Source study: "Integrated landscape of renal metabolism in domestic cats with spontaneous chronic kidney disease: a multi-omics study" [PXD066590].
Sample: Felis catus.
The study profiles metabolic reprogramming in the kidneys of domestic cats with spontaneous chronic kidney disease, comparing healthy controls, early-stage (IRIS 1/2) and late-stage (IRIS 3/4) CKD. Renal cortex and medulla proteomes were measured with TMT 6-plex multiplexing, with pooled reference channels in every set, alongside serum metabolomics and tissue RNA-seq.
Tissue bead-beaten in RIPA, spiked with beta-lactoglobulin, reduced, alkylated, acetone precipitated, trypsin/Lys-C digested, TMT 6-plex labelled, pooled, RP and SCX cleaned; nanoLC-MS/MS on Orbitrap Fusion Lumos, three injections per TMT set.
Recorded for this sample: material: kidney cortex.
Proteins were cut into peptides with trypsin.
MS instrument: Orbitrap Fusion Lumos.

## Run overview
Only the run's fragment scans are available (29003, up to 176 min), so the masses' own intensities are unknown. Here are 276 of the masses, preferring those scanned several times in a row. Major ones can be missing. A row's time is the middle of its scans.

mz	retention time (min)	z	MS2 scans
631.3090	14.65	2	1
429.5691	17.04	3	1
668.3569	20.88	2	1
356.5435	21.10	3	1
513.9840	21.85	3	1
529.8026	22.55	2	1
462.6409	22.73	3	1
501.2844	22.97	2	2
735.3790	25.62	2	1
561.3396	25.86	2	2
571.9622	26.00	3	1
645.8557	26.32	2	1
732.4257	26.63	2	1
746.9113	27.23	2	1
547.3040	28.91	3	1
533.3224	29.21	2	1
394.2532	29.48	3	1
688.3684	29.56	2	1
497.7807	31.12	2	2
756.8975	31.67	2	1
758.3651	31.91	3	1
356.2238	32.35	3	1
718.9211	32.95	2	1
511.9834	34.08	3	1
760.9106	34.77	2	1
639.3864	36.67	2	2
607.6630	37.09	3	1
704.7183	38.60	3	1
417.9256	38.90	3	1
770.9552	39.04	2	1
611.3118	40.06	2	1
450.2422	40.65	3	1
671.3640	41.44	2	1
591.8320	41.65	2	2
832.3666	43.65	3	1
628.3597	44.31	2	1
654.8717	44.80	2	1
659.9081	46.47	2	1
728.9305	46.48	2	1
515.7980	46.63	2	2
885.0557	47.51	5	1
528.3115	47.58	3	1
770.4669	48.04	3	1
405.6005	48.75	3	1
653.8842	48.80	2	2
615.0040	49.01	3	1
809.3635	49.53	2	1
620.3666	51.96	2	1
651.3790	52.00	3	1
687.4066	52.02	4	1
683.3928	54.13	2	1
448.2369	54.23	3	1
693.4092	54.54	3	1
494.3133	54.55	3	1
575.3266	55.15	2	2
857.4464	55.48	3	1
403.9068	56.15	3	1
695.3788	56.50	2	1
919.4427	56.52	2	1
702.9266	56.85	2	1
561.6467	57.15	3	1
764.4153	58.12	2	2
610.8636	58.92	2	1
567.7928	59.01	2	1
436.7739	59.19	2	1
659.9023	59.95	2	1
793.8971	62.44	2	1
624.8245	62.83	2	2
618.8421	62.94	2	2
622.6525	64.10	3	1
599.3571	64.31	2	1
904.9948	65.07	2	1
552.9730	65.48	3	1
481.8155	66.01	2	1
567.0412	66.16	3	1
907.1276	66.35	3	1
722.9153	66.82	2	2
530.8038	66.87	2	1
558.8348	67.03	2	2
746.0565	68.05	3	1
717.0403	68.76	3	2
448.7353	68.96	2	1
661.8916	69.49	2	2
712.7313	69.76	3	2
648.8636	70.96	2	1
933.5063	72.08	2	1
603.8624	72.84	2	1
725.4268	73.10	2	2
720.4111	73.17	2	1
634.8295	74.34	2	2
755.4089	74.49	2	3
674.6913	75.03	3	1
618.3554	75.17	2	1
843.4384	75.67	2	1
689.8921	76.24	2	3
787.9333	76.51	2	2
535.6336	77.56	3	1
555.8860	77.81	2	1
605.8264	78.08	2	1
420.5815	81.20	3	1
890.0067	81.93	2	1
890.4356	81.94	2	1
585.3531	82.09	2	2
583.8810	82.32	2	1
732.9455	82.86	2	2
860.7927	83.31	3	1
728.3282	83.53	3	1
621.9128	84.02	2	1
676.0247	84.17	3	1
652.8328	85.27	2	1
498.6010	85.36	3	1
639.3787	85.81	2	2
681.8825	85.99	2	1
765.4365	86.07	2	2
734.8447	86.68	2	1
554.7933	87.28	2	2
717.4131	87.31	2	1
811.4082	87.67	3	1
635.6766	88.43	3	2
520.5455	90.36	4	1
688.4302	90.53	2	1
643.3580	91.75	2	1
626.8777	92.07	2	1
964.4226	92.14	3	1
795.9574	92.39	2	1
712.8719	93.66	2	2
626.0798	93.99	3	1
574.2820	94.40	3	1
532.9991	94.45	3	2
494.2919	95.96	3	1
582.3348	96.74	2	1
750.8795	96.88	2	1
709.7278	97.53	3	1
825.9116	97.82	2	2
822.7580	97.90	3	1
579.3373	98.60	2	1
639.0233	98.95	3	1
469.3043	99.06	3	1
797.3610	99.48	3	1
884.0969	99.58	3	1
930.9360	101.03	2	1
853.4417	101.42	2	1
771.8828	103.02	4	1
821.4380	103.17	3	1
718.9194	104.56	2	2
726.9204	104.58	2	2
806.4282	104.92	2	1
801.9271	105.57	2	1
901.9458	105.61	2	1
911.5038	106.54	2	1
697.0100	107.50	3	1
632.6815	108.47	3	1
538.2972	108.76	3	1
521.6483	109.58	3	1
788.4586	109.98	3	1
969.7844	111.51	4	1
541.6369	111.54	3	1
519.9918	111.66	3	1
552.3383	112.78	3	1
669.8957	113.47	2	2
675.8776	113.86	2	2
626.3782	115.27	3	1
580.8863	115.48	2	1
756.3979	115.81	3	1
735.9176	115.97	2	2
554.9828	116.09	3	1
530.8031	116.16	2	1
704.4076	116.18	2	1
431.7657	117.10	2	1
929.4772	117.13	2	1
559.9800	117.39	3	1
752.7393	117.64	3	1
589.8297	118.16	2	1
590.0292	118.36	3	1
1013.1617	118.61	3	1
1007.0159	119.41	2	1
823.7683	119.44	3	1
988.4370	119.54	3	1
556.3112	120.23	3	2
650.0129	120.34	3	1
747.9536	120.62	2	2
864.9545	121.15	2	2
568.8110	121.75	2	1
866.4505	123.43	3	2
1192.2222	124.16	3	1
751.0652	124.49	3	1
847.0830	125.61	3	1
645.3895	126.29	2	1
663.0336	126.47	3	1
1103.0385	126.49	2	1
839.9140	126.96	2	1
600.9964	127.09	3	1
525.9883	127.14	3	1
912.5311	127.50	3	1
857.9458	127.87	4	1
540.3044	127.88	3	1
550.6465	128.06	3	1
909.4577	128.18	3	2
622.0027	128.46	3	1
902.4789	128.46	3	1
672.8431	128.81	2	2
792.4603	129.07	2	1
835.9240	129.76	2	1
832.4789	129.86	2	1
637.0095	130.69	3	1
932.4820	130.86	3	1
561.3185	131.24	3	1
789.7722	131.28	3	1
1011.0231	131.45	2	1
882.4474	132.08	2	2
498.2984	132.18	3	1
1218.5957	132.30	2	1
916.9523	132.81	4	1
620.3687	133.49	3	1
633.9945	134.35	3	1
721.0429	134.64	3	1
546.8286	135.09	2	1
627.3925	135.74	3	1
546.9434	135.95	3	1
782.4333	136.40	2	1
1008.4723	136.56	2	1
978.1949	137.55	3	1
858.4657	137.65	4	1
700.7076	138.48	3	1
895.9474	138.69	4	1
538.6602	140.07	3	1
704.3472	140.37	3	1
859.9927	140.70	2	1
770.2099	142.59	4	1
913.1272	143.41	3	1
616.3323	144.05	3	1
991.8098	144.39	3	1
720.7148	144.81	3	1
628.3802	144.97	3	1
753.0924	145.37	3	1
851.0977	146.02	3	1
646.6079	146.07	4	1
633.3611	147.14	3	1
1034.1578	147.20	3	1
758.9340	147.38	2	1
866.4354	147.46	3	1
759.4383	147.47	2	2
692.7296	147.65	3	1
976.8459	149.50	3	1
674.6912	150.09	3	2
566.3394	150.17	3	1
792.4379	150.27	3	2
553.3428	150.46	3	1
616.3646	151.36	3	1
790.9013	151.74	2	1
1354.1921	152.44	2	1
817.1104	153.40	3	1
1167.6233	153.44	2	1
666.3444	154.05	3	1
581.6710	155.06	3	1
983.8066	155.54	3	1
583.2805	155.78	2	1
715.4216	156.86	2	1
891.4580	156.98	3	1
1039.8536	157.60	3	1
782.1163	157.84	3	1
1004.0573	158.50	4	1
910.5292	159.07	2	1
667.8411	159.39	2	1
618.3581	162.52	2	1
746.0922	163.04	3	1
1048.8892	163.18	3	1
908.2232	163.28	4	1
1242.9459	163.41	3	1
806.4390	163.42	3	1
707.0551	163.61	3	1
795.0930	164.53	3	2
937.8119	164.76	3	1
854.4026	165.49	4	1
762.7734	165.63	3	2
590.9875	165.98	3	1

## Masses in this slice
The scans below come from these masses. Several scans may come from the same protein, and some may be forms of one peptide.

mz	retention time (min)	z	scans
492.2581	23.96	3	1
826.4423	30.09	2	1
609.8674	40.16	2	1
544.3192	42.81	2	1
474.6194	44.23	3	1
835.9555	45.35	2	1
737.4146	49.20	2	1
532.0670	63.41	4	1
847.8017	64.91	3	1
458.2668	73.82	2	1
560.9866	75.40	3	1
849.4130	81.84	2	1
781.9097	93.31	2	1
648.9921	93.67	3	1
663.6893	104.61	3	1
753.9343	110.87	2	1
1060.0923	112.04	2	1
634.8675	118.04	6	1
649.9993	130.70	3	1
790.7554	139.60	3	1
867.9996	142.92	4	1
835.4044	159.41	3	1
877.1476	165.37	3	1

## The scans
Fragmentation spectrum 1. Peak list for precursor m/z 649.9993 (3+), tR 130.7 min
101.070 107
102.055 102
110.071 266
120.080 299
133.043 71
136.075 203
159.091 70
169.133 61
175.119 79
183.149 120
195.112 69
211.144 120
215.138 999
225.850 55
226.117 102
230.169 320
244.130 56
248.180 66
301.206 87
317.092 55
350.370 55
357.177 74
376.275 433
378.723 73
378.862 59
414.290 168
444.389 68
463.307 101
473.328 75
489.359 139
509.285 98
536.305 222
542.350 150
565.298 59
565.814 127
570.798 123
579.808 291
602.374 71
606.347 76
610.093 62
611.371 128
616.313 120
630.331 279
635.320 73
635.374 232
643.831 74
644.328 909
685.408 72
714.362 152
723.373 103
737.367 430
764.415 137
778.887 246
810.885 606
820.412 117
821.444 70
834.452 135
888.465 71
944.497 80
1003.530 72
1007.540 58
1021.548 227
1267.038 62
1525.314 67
Peak annotations:
- y2 +PV, 215.138
- b1 +(tmt)-A, 301.206
- b2 +I, 414.290
- b3 +Q, 542.350
- b8, 1021.548
- b9++ +H, 579.808
- b10++ +E, 644.328
- b11++ +W, 737.367
- b12++ +M(ox), 810.885
- b8-H2O, 1003.530
- b9-H2O++, 570.798
- b10-H2O++, 635.320
- int(LP-CO), 183.149
- int(LP), 211.144
- imm. Q, 101.070
- imm. E, 102.055
- imm. H, 110.071
- imm. Y, 136.075
- imm. W, 159.091
- cleaved tag, 230.169
Shortlist:
- (tmt)-AIQYGTGTHEWM(ox)LPV	99%

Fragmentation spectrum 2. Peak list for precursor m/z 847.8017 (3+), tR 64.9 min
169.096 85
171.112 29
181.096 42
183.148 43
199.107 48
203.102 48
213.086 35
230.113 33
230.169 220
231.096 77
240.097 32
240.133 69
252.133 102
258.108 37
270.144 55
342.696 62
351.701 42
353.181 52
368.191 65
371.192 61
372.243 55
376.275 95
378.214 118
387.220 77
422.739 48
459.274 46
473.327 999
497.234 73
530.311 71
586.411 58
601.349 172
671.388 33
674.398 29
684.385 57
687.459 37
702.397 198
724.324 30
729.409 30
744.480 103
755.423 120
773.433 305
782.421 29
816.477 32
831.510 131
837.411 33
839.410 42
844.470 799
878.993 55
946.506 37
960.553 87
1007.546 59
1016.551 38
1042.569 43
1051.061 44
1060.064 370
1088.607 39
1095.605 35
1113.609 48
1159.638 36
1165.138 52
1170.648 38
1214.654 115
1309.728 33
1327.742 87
Peak annotations:
- y1 +K(tmt), 376.275
- y2 +P, 473.327
- y3 +I, 586.411
- y4 +T, 687.459
- y5 +G, 744.480
- y6 +S, 831.510
- y7 +E, 960.553
- y8 +Q, 1088.607
- y9 +A, 1159.638
- y11 +PA, 1327.742
- b2 +(tmt)-AA, 372.243
- b3 +S, 459.274
- b4 +A, 530.311
- b5 +A, 601.349
- b6 +T, 702.397
- b7 +A, 773.433
- b8 +A, 844.470
- b10 +PT, 1042.569
- b11 +A, 1113.609
- b12 +T, 1214.654
- y11-H2O, 1309.728
- b6-H2O, 684.385
- b7-H2O, 755.423
- b11-H2O, 1095.605
- a6, 674.398
- a8, 816.477
- int(AP), 169.096
- int(PT-CO), 171.112
- int(PT-H2O), 181.096
- int(PT), 199.107
- int(ASA), 230.113
- int(QE-H2O), 240.097
- int(AAP), 240.133
- int(APT-H2O), 252.133
- int(QE), 258.108
- int(APT), 270.144
- int(PAAQ), 368.191
- int(PTAT), 371.192
- int(PAAQE), 497.234
- cleaved tag, 230.169
Shortlist:
- (tmt)-AASAATAAPTATPAAQESGTIPK(tmt)	99%

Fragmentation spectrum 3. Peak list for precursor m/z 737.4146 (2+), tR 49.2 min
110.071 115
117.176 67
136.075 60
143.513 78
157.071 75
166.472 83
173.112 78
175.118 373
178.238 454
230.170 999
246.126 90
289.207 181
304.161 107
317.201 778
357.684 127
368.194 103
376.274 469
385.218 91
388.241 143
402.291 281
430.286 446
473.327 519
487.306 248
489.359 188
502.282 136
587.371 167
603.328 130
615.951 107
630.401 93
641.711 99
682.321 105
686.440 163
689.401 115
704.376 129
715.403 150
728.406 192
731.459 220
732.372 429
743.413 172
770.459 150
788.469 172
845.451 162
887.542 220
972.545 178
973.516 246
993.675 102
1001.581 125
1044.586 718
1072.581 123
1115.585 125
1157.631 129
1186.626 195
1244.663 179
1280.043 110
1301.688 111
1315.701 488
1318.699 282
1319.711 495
Peak annotations:
- y1 +R, 175.118
- y8, 972.545
- y10 +GQ, 1157.631
- b1 +(tmt)-S, 317.201
- b3 +GQ, 502.282
- b4 +T, 603.328
- b5 +E, 732.372
- b6 +I, 845.451
- b7 +Q, 973.516
- b8 +V, 1072.581
- b9 +N, 1186.626
- y3-NH3, 385.218
- a1, 289.207
- a5, 704.376
- a8, 1044.586
- p-H2O++, 728.406
- cleaved tag, 230.170
Shortlist:
- (tmt)-SGQTEIQVNLR	99%
Looks chimeric with: (tmt)-SAVTTVVNPK(tmt) [z=2] - y1 376.274, b2 388.241, y2 473.327, b3 487.306, y3 587.371, y4 686.440, b5 689.401, b6 788.469, b7 887.542, b8 1001.581

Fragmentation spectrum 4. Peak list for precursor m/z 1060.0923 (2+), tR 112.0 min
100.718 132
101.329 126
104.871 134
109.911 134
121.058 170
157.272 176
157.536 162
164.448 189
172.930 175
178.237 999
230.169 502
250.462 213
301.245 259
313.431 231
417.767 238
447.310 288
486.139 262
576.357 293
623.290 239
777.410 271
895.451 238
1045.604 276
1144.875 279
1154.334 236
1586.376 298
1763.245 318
Peak annotations:
- y2 +AK(tmt), 447.310
- y3 +E, 576.357
- y7, 1045.604
- b6, 777.410
- a1, 301.245
- cleaved tag, 230.169
Shortlist:
- (tmt)-VGGNYGPTVLVQEEAK(tmt)	90%

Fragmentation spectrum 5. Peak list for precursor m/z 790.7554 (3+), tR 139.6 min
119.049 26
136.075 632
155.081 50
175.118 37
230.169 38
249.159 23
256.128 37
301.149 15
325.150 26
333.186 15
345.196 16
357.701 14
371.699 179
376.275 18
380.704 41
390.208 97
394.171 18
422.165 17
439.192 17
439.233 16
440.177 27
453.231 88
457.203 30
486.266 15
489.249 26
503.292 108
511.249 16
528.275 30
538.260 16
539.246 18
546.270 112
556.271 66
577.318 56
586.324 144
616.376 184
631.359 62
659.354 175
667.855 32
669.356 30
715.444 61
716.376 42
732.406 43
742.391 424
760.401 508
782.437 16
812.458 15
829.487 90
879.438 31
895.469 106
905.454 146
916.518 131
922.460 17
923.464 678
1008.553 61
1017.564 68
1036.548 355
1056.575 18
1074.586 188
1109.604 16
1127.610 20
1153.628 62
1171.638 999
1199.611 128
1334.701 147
Peak annotations:
- y1 +R, 175.118
- y3 +GT, 333.186
- y4 +G, 390.208
- y5 +L, 503.292
- y6 +I, 616.376
- y7 +V, 715.444
- y8 +N, 829.487
- y9 +S, 916.518
- y10 +T, 1017.564
- y11 +G, 1074.586
- y12 +P, 1171.638
- y12++, 586.324
- y13 +Y, 1334.701
- y13++, 667.855
- b1 +(tmt)-D, 345.196
- b3 +GS, 489.249
- b4 +G, 546.270
- b5 +L, 659.354
- b6 +T, 760.401
- b7 +Y, 923.464
- b8 +I, 1036.548
- b9 +Y, 1199.611
- y5-NH3, 486.266
- y8-NH3, 812.458
- y11-H2O, 1056.575
- y12-H2O, 1153.628
- y12-H2O++, 577.318
- b6-H2O, 742.391
- b7-H2O, 905.454
- a5, 631.359
- a6, 732.406
- a7, 895.469
- a8, 1008.553
- int(PG), 155.081
- int(PGT), 256.128
- int(SNV), 301.149
- int(PGTSN), 457.203
- int(PGTSNV), 556.271
- imm. Y, 136.075
- cleaved tag, 230.169
Shortlist:
- (tmt)-DGSGLTYIYPGTSNVILGGTR	99%

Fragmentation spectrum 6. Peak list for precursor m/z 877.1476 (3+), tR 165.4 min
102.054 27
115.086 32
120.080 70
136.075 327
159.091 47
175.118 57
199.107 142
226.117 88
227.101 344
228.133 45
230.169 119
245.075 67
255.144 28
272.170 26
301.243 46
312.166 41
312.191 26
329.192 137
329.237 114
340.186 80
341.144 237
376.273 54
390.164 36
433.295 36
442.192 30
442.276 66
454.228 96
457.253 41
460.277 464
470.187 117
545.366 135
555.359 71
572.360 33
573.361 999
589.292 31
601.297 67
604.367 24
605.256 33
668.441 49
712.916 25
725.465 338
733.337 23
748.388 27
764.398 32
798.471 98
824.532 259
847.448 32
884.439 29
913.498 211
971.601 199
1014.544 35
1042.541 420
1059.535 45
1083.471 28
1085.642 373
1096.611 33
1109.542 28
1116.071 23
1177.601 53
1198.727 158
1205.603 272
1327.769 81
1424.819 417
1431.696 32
Peak annotations:
- y1 +R, 175.118
- y2 +P, 272.170
- y3 +G, 329.192
- y4 +I, 442.276
- y5 +L, 555.359
- y6 +L, 668.441
- y7 +G, 725.465
- y8 +V, 824.532
- y9 +F, 971.601
- y10 +N, 1085.642
- y11 +I, 1198.727
- y12 +E, 1327.769
- y13 +P, 1424.819
- y13++, 712.916
- b1 +(tmt)-V, 329.237
- b2 +M, 460.277
- b3 +I, 573.361
- b5 +PQ, 798.471
- b6 +D, 913.498
- b7 +E, 1042.541
- b8 +Y, 1205.603
- b10 +PE, 1431.696
- y2-NH3, 255.144
- y3-NH3, 312.166
- a1, 301.243
- a3, 545.366
- a7, 1014.544
- a8, 1177.601
- int(PE-CO), 199.107
- int(PQ), 226.117
- int(PE), 227.101
- int(IN), 228.133
- int(DE), 245.075
- int(PEI), 340.186
- int(PQD), 341.144
- int(EYP), 390.164
- int(IPQD), 454.228
- int(PQDE), 470.187
- int(PEINF), 601.297
- imm. E, 102.054
- imm. F, 120.080
- imm. Y, 136.075
- cleaved tag, 230.169
Shortlist:
- (tmt)-VMIPQDEYPEINFVGLLIGPR	99%

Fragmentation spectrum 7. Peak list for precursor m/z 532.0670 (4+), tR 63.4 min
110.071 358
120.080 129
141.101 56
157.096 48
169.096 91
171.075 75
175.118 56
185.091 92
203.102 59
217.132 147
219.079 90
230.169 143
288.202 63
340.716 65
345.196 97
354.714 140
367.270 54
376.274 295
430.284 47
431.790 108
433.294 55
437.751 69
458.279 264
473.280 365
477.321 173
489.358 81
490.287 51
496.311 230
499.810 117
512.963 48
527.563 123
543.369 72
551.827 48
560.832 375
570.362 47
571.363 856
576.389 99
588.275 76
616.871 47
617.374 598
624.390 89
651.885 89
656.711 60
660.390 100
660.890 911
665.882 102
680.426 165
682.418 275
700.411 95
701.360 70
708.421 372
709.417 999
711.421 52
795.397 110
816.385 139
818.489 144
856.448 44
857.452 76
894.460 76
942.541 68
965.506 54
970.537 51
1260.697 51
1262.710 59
Peak annotations:
- y1 +K(tmt), 376.274
- y2++ +K(tmt), 367.270
- y3++ +E, 431.790
- y4++ +E, 496.311
- y5++ +E, 560.832
- y6++ +L, 617.374
- y7++ +S, 660.890
- y8++ +P, 709.417
- y8+++, 473.280
- b1 +(tmt)-D, 345.196
- b2 +L, 458.279
- b3 +L, 571.363
- b4 +H, 708.421
- b4++, 354.714
- y5-H2O++, 551.827
- y7-H2O++, 651.885
- y8-H2O++, 700.411
- b6-H2O++, 437.751
- a2, 430.284
- a3, 543.369
- a4, 680.426
- p-H2O++++, 527.563
- int(PS-CO), 157.096
- int(PS), 185.091
- imm. H, 110.071
- cleaved tag, 230.169
Shortlist:
- (tmt)-DLLHPSLEEEK(tmt)K(tmt)	99%

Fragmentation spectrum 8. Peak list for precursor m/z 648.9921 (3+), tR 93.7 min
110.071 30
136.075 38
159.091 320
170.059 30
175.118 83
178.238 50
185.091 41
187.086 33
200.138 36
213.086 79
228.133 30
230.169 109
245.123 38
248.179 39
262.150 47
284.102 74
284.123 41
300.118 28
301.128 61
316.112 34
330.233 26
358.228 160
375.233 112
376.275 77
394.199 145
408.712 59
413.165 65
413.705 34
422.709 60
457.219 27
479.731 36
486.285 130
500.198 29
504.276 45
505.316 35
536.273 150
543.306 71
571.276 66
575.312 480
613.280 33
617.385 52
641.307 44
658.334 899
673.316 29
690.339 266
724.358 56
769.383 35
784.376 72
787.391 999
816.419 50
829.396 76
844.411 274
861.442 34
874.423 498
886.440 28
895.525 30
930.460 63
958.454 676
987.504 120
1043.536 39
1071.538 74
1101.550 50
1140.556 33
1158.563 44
Peak annotations:
- y1 +R, 175.118
- y2 +S, 262.150
- y3 +I, 375.233
- y4 +E, 504.276
- y5 +A, 575.312
- y6 +D, 690.339
- y7 +P, 787.391
- y7++, 394.199
- y8 +S, 874.423
- y9 +L, 987.504
- y10 +N, 1101.550
- b1 +(tmt)-Q, 358.228
- b2 +Q, 486.285
- b3 +G, 543.306
- b4 +D, 658.334
- b5 +W, 844.411
- b6 +N, 958.454
- b7 +L, 1071.538
- b8 +S, 1158.563
- y2-NH3, 245.123
- y6-NH3, 673.316
- y7-H2O, 769.383
- b4-NH3, 641.307
- b8-H2O, 1140.556
- a1, 330.233
- a5, 816.419
- a6, 930.460
- a7, 1043.536
- int(SP), 185.091
- int(NL-CO), 200.138
- int(PD), 213.086
- int(NL), 228.133
- int(PDA), 284.123
- int(SPD), 300.118
- int(WN), 301.128
- int(DAE), 316.112
- int(PDAE), 413.165
- int(PDAEIS), 613.280
- imm. W, 159.091
- cleaved tag, 230.169
Shortlist:
- (tmt)-QQGDWNLSPDAEISR	99%

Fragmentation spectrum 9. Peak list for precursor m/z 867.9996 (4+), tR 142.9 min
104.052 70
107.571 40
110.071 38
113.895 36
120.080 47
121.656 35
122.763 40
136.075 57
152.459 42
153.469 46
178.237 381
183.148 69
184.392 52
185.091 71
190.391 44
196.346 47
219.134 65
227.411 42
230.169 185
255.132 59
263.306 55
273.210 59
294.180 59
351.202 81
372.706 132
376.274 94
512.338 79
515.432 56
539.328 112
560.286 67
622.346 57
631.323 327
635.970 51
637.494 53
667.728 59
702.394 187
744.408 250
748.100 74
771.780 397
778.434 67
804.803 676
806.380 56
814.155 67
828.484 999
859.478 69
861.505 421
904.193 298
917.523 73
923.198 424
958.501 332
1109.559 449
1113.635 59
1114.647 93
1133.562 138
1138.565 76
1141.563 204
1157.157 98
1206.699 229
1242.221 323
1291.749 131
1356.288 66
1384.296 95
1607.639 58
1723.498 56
Peak annotations:
- y2 +SL, 219.134
- y7, 702.394
- b9, 1114.647
- b17+++, 748.100
- b18++ +A, 1157.157
- b18+++, 771.780
- b19++ +V, 1206.699
- b19+++, 804.803
- b20++ +A, 1242.221
- b20+++, 828.484
- b21++ +V, 1291.749
- b21+++, 861.505
- b22+++ +Q, 904.193
- b23++ +G, 1384.296
- b23+++, 923.198
- a1, 273.210
- int(PK(tmt)G), 512.338
- imm. Y, 136.075
- cleaved tag, 230.169
Shortlist:
- (tmt)-AAYQVAALPK(tmt)GSRVEIEAVAVQGPLTTASL	55%

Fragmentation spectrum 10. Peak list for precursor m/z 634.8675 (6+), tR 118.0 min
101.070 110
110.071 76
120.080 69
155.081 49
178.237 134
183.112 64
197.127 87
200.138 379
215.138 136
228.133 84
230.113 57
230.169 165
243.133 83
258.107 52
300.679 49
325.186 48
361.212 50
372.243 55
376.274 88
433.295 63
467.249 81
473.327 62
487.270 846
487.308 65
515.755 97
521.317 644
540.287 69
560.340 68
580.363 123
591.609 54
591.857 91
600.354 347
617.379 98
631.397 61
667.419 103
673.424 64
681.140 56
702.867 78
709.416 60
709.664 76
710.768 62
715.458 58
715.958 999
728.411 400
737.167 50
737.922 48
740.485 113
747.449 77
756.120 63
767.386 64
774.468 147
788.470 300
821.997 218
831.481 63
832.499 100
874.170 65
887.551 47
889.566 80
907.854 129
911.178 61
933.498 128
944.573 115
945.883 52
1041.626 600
Peak annotations:
- y1 +K(tmt), 376.274
- y2 +G, 433.295
- y3 +F, 580.363
- y6 +PLV, 889.566
- y9++ +PSK(tmt), 715.958
- y11++ +PD, 821.997
- y12+++ +K(tmt), 667.419
- y14+++ +HE, 756.120
- y15+++ +P, 788.470
- y16+++ +E, 831.481
- y17+++ +Q, 874.170
- y18+++ +T, 907.854
- b2 +(tmt)-AA, 372.243
- b3 +D, 487.270
- b4 +L, 600.354
- b5 +Q, 728.411
- int(IT-H2O), 197.127
- int(IT), 215.138
- int(TQ), 230.113
- int(LE), 243.133
- int(QE), 258.107
- int(EK(tmt)), 487.308
- int(PHEK(tmt)PD), 933.498
- imm. Q, 101.070
- imm. H, 110.071
- imm. F, 120.080
- cleaved tag, 230.169
Shortlist:
- (tmt)-AADLQLEITQEPHEK(tmt)PDPSK(tmt)PLVFGK(tmt)	99%

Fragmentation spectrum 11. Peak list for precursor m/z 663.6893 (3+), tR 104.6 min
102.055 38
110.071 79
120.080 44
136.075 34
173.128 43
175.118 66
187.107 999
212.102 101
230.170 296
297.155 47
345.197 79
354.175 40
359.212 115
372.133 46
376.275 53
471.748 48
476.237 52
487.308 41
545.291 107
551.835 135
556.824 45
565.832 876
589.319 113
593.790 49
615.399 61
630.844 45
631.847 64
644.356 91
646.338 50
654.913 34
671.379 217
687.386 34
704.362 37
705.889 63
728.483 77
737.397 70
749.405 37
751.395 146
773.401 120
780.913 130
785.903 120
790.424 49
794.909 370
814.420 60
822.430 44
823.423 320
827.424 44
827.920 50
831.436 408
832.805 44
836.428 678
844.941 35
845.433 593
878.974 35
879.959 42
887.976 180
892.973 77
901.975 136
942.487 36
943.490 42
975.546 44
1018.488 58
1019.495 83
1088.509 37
Peak annotations:
- y2 +PA, 187.107
- b1 +(tmt)-E, 359.212
- b2 +W, 545.291
- b3 +V, 644.356
- b4 +E, 773.401
- b5++ +K(tmt), 565.832
- b7++ +PN, 671.379
- b8++ +C(cam), 751.395
- b9++ +S, 794.909
- b10++ +T, 845.433
- b11++ +L, 901.975
- b5-H2O++, 556.824
- b9-H2O++, 785.903
- b10-H2O++, 836.428
- b11-H2O++, 892.973
- int(PN), 212.102
- int(PNC(cam)), 372.133
- int(EK(tmt)), 487.308
- imm. E, 102.055
- cleaved tag, 230.170
Shortlist:
- (tmt)-EWVEK(tmt)PNC(cam)STLPA	99%

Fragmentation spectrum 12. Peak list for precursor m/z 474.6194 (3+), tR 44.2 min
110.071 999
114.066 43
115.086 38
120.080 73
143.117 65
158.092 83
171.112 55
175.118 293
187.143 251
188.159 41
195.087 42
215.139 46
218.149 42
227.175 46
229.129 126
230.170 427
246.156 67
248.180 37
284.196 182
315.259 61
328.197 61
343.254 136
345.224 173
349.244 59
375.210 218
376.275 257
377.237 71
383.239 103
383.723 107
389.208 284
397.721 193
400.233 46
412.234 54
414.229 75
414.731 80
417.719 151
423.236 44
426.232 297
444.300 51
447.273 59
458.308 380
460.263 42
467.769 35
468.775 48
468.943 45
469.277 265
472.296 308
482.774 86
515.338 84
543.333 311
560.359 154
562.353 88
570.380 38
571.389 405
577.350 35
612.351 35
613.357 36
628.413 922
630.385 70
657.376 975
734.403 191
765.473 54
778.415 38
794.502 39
Peak annotations:
- y1 +R, 175.118
- y2 +A, 246.156
- y3 +V, 345.224
- y4 +L, 458.308
- y5 +L, 571.389
- y6 +G, 628.413
- y7 +H, 765.473
- y7++, 383.239
- b1 +(tmt)-L, 343.254
- b2 +E, 472.296
- b3 +A, 543.333
- b4 +N, 657.376
- b5++ +H, 397.721
- b6++ +G, 426.232
- b7++ +L, 482.774
- y1-NH3, 158.092
- y2-NH3, 229.129
- y3-NH3, 328.197
- b5-NH3++, 389.208
- b6-NH3++, 417.719
- a1, 315.259
- a2, 444.300
- a3, 515.338
- p-NH3+++, 468.943
- int(GL-CO), 143.117
- int(GL), 171.112
- int(HG), 195.087
- int(LL), 227.175
- int(GLL), 284.196
- imm. H, 110.071
- cleaved tag, 230.170
Shortlist:
- (tmt)-LEANHGLLVAR	99%

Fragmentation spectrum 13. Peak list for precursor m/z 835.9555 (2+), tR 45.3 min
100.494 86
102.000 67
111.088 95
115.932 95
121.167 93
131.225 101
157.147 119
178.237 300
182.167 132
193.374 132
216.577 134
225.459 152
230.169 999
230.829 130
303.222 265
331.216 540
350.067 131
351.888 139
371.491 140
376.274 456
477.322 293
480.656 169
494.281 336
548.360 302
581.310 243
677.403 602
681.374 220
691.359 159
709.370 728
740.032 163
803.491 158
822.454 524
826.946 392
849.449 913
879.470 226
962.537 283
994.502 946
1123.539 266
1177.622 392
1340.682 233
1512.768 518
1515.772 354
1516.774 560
Peak annotations:
- y1 +K(tmt), 376.274
- y2 +T, 477.322
- y3 +A, 548.360
- y4 +E, 677.403
- y6 +GD, 849.449
- y7 +I, 962.537
- y9 +SQ, 1177.622
- y10 +Y, 1340.682
- b1 +(tmt)-T, 331.216
- b2 +Y, 494.281
- b3 +S, 581.310
- b4 +Q, 709.370
- b5 +I, 822.454
- b6 +G, 879.470
- b7 +D, 994.502
- b8 +E, 1123.539
- b4-H2O, 691.359
- a1, 303.222
- a4, 681.374
- p-H2O++, 826.946
- cleaved tag, 230.169
Shortlist:
- (tmt)-TYSQIGDEATK(tmt)	99%

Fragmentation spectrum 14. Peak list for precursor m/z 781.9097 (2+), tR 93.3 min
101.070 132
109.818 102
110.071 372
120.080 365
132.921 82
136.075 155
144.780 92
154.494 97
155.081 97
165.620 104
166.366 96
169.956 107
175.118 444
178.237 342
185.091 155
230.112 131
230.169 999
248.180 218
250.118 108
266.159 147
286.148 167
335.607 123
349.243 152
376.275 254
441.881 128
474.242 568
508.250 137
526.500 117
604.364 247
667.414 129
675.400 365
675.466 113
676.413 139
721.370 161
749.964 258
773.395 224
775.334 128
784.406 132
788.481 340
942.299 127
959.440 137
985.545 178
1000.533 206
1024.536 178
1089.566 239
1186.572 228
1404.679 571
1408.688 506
Peak annotations:
- y1 +R, 175.118
- y4 +NGQ, 474.242
- y7 +GED, 775.334
- y9 +AI, 959.440
- y12 +GGL, 1186.572
- b4, 604.364
- b5 +A, 675.400
- b6 +I, 788.481
- b9 +GED, 1089.566
- y2-NH3, 286.148
- a1, 349.243
- p-NH3++, 773.395
- imm. Q, 101.070
- imm. F, 120.080
- cleaved tag, 230.169
Shortlist:
- (tmt)-FGGLAIGEDNGQR	99%

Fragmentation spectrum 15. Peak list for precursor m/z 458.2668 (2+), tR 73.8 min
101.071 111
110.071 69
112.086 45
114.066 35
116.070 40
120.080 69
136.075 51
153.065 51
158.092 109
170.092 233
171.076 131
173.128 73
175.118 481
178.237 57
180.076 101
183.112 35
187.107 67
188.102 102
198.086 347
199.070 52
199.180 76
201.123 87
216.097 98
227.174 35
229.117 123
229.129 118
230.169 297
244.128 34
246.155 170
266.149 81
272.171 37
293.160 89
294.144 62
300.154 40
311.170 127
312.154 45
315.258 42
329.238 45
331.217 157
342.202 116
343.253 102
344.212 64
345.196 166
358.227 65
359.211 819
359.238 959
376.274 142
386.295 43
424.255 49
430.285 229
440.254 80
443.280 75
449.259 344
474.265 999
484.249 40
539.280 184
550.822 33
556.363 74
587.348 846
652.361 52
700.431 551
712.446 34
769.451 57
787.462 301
Peak annotations:
- y1 +R, 175.118
- y2 +A, 246.155
- y3 +L, 359.238
- y4 +D, 474.265
- y5 +L, 587.348
- y6 +L, 700.431
- y7 +S, 787.462
- b2 +QS, 216.097
- y1-NH3, 158.092
- y2-NH3, 229.129
- y7-H2O, 769.451
- b2-H2O, 198.086
- b2-NH3, 199.070
- b3-H2O, 311.170
- b3-NH3, 312.154
- b4-H2O, 424.255
- b5-H2O, 539.280
- b6-H2O, 652.361
- a1, 101.071
- a2, 188.102
- p-H2O++, 449.259
- int(SL-CO), 173.128
- int(SL-H2O), 183.112
- int(LL-CO), 199.180
- int(SL), 201.123
- int(LL), 227.174
- int(LD), 229.117
- int(DLA), 300.154
- int(LLD), 342.202
- imm. R-NH3, 112.086
Shortlist:
- QSLLDLAR	95%

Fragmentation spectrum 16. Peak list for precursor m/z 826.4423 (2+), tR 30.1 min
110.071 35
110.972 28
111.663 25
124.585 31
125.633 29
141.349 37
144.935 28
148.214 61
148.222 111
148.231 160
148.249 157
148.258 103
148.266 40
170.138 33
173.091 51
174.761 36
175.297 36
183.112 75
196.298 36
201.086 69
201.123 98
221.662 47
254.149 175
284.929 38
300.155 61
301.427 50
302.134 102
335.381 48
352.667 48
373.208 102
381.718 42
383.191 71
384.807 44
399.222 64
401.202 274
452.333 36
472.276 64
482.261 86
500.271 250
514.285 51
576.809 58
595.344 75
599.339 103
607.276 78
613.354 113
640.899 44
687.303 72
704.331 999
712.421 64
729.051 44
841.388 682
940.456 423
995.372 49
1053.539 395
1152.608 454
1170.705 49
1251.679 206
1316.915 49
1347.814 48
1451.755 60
Peak annotations:
- y7, 607.276
- y8 +P, 704.331
- y8++, 352.667
- y9 +H, 841.388
- y10 +V, 940.456
- y11 +L, 1053.539
- y12 +V, 1152.608
- y12++, 576.809
- y13 +V, 1251.679
- y15 +AE, 1451.755
- b2 +VT, 201.123
- b4 +AE, 401.202
- b5 +V, 500.271
- b6 +V, 599.339
- b7 +L, 712.421
- y8-NH3, 687.303
- b2-H2O, 183.112
- b3-H2O, 254.149
- b4-H2O, 383.191
- b5-H2O, 482.261
- a4, 373.208
- a5, 472.276
- int(TA), 173.091
- int(AE), 201.086
- int(AEV), 300.155
- int(TAE), 302.134
- int(AEVV), 399.222
- imm. H, 110.071
Shortlist:
- VTAEVVLVHPGGGSSSR	99%

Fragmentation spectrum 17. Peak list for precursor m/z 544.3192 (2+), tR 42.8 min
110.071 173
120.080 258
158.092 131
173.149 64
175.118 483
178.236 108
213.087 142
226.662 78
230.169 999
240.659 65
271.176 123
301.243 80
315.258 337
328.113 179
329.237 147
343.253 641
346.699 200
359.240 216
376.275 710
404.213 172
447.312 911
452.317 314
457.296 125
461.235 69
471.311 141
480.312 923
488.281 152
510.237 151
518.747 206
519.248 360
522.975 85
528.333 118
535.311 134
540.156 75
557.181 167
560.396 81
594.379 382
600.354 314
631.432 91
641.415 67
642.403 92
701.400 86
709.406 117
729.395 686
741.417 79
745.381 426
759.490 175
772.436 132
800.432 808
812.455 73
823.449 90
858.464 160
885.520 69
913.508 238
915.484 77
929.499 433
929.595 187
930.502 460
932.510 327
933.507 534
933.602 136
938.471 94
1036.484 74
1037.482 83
Peak annotations:
- y1 +R, 175.118
- y3 +AL, 359.240
- y4 +E, 488.281
- y7 +GAE, 745.381
- b1 +(tmt)-L, 343.253
- b3 +GA, 471.311
- b4 +E, 600.354
- b5 +E, 729.395
- b6 +A, 800.432
- b7 +L, 913.508
- y1-NH3, 158.092
- y2-NH3, 271.176
- a1, 315.258
- a5, 701.400
- a6, 772.436
- a7, 885.520
- p-H2O++, 535.311
- cleaved tag, 230.169
Shortlist:
- (tmt)-LGAEEALR	98%

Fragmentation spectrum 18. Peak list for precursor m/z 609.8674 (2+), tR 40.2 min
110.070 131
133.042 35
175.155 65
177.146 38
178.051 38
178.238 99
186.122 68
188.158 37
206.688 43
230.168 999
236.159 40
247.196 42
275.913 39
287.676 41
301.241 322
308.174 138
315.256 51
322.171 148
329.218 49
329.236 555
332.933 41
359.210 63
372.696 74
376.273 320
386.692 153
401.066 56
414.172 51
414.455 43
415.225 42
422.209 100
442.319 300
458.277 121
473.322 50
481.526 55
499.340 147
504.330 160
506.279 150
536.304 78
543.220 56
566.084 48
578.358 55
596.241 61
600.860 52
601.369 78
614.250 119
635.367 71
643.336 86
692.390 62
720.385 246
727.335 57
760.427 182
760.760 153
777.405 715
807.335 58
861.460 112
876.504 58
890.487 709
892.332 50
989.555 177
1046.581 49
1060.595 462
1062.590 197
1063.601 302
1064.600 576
Peak annotations:
- y1 +K(tmt), 376.273
- y2 +C(cam), 536.304
- y4 +PS, 720.385
- y5 +G, 777.405
- y6 +L, 890.487
- b1 +(tmt)-V, 329.236
- b2 +L, 442.319
- b3 +G, 499.340
- a1, 301.241
- p-H2O++, 600.860
- imm. C(cam), 133.042
- cleaved tag, 230.168
Shortlist:
- (tmt)-VLGPSC(cam)K(tmt)	98%

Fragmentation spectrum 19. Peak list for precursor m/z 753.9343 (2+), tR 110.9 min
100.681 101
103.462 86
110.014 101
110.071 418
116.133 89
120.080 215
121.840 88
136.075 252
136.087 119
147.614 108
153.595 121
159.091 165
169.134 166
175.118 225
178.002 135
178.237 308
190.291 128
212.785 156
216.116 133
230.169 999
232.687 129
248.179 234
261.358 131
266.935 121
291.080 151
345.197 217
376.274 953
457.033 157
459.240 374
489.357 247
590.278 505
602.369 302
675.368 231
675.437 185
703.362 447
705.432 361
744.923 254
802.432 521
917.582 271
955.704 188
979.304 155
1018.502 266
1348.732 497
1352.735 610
Peak annotations:
- y1 +K(tmt), 376.274
- y2 +L, 489.357
- y4 +SE, 705.432
- y6 +LV, 917.582
- b1 +(tmt)-D, 345.197
- b2 +N, 459.240
- b3 +M, 590.278
- b4 +L, 703.362
- b5 +V, 802.432
- b7 +SE, 1018.502
- a4, 675.368
- p-H2O++, 744.923
- cleaved tag, 230.169
Shortlist:
- (tmt)-DNMLVSELK(tmt)	99%

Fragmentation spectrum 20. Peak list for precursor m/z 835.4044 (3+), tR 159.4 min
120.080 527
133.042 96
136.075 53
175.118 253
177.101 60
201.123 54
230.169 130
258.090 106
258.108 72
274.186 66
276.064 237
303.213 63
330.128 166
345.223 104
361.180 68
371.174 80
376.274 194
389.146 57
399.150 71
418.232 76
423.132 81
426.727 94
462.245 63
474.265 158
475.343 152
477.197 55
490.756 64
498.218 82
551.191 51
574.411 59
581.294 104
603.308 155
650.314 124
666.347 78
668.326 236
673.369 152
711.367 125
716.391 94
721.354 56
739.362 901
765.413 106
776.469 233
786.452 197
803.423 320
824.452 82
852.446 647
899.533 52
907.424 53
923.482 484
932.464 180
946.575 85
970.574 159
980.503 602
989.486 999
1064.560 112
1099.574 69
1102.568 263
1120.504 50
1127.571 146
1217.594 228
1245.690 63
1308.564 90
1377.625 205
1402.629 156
Peak annotations:
- y1 +R, 175.118
- y2 +V, 274.186
- y3 +A, 345.223
- y4 +E, 474.265
- y5 +E, 603.308
- y6 +L, 716.391
- y7 +S, 803.423
- y8 +E, 932.464
- y9 +G, 989.486
- y10 +I, 1102.568
- y11 +D, 1217.594
- y12 +C(cam), 1377.625
- b2 +(tmt)-GM, 418.232
- b3 +Y, 581.294
- b4 +S, 668.326
- b5 +A, 739.362
- b6 +L, 852.446
- b7 +A, 923.482
- b8 +G, 980.503
- b9 +F, 1127.571
- b11 +C(cam)D, 1402.629
- b4-H2O, 650.314
- b5-H2O, 721.354
- a5, 711.367
- a6, 824.452
- a9, 1099.574
- int(SL), 201.123
- int(C(cam)D), 276.064
- int(EEA), 330.128
- int(C(cam)DI), 389.146
- int(FC(cam)D), 423.132
- imm. F, 120.080
- imm. C(cam), 133.042
- imm. Y, 136.075
- cleaved tag, 230.169
Shortlist:
- (tmt)-GMYSALAGFC(cam)DIGESLEEAVR	99%

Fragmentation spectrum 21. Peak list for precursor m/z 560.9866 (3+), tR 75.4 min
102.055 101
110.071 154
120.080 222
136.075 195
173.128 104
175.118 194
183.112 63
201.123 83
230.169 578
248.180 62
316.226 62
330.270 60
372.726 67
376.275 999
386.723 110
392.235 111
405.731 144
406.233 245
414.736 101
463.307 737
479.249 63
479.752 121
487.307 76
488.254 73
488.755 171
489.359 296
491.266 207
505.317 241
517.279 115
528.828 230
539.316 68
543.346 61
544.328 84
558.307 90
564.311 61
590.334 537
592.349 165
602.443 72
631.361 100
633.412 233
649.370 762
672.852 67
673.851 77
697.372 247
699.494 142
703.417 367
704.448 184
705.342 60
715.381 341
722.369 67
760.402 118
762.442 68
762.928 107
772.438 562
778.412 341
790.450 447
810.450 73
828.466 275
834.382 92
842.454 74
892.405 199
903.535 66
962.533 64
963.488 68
Peak annotations:
- y1 +K(tmt), 376.275
- y2 +E, 505.317
- y3 +S, 592.349
- y4 +G, 649.370
- y5 +E, 778.412
- b3 +(tmt)-SSS, 491.266
- b4 +V, 590.334
- b5 +L, 703.417
- b6 +S, 790.450
- b7 +L, 903.535
- y2-H2O, 487.307
- y4-H2O, 631.361
- y5-H2O, 760.402
- b6-H2O, 772.438
- int(LS-CO), 173.128
- int(LS-H2O), 183.112
- int(LS), 201.123
- imm. E, 102.055
- cleaved tag, 230.169
Shortlist:
- (tmt)-SSSVLSLEGSEK(tmt)	99%

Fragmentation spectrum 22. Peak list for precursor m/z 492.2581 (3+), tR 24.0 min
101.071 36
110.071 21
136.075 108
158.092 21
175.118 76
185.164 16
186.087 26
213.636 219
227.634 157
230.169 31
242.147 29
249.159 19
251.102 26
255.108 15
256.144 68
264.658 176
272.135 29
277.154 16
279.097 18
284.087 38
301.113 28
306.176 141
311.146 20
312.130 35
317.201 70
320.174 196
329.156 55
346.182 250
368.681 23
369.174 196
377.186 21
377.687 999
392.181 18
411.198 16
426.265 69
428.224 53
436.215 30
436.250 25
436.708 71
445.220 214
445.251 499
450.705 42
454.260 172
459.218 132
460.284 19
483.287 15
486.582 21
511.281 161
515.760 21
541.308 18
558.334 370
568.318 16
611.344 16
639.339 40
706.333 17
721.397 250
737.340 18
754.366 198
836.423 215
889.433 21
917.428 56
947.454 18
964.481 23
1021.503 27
Peak annotations: none
Shortlist: none found

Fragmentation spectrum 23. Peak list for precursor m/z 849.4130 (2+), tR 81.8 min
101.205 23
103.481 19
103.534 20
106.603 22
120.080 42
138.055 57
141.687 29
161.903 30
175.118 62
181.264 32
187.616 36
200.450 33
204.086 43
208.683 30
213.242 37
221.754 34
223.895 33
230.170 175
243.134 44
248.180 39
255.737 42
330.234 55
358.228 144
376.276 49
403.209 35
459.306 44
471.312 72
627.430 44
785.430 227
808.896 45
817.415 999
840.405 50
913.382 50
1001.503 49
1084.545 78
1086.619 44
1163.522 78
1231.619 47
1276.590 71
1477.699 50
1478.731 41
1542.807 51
Peak annotations:
- y1 +R, 175.118
- y3 +PM, 403.209
- y7, 913.382
- b1 +(tmt)-Q, 358.228
- b2 +L, 471.312
- b5 +AQD, 785.430
- b7 +SE, 1001.503
- y11-CH4SO, 1276.590
- b8-CH4SO, 1084.545
- a1, 330.234
- p-H2O++, 840.405
- imm. F, 120.080
- cleaved tag, 230.170
Shortlist:
- (tmt)-QLAQDSEM(ox)FPMR	95%

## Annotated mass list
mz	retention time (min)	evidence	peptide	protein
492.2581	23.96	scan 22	unassigned	-
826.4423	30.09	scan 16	VTAEVVLVHPGGGSSSR	RPN1
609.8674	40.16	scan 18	(tmt)-VLGPSC(cam)K(tmt)	ADD3
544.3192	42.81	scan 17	(tmt)-LGAEEALR	AFMID
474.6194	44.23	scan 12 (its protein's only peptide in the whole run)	(tmt)-LEANHGLLVAR	CAVIN3 (rests on one peptide)
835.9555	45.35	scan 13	(tmt)-TYSQIGDEATK(tmt)	AFMID
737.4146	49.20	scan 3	(tmt)-SGQTEIQVNLR	NUDT13
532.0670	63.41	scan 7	(tmt)-DLLHPSLEEEK(tmt)K(tmt)	RPS27L
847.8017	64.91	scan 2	(tmt)-AASAATAAPTATPAAQESGTIPK(tmt)	AGPS
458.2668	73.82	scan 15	QSLLDLAR	BCAT2
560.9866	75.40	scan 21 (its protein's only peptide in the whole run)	(tmt)-SSSVLSLEGSEK(tmt)	PLEKHG3 (rests on one peptide)
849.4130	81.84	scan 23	(tmt)-QLAQDSEM(ox)FPMR	DDO
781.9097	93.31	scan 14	(tmt)-FGGLAIGEDNGQR	AGPS
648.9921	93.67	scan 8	(tmt)-QQGDWNLSPDAEISR	DDO
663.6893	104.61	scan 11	(tmt)-EWVEK(tmt)PNC(cam)STLPA	NUDT13
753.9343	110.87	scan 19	(tmt)-DNMLVSELK(tmt)	ISG15
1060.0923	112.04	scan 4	(tmt)-VGGNYGPTVLVQEEAK(tmt)	BCAT2
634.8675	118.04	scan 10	(tmt)-AADLQLEITQEPHEK(tmt)PDPSK(tmt)PLVFGK(tmt)	BCAT2
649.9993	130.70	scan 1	(tmt)-AIQYGTGTHEWM(ox)LPV	BCAT2
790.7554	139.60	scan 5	(tmt)-DGSGLTYIYPGTSNVILGGTR	DDO
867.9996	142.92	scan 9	(tmt)-AAYQVAALPK(tmt)GSRVEIEAVAVQGPLTTASL (uncertain)	2-iminobutanoate/2-iminopropanoate deaminase (A0ABI7YKF6), if the peptide is right
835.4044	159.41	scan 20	(tmt)-GMYSALAGFC(cam)DIGESLEEAVR	NUDT13
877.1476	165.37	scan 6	(tmt)-VMIPQDEYPEINFVGLLIGPR	SF1

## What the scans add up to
- Scans 1, 4, 10 and 15: 4 peptides of Branched-chain-amino-acid aminotransferase (BCAT2, A0ABI8AA92). These scans cover residues 53-78, 250-265, 319-326 and 398-412 of its 412 residues.
- Scans 2 and 14: 2 peptides of Alkylglycerone-phosphate synthase (AGPS, A0ABI7ZJI6). These scans cover residues 120-142 and 548-560 of its 715 residues.
- Scans 3, 11 and 20: 3 peptides of NAD(+) diphosphatase (NUDT13, A0ABI7ZQ66). These scans cover residues 223-243, 282-292 and 338-350 of its 350 residues.
- Scans 5, 8 and 23: 3 peptides of D-aspartate oxidase (DDO, A0ABI7VYI5). These scans cover residues 222-233 and 250-285 of its 375 residues.
- Scans 13 and 17: 2 peptides of BD-FAE-like domain-containing protein (AFMID, A0ABI7ZWC9). These scans cover residues 35-53 of its 343 residues.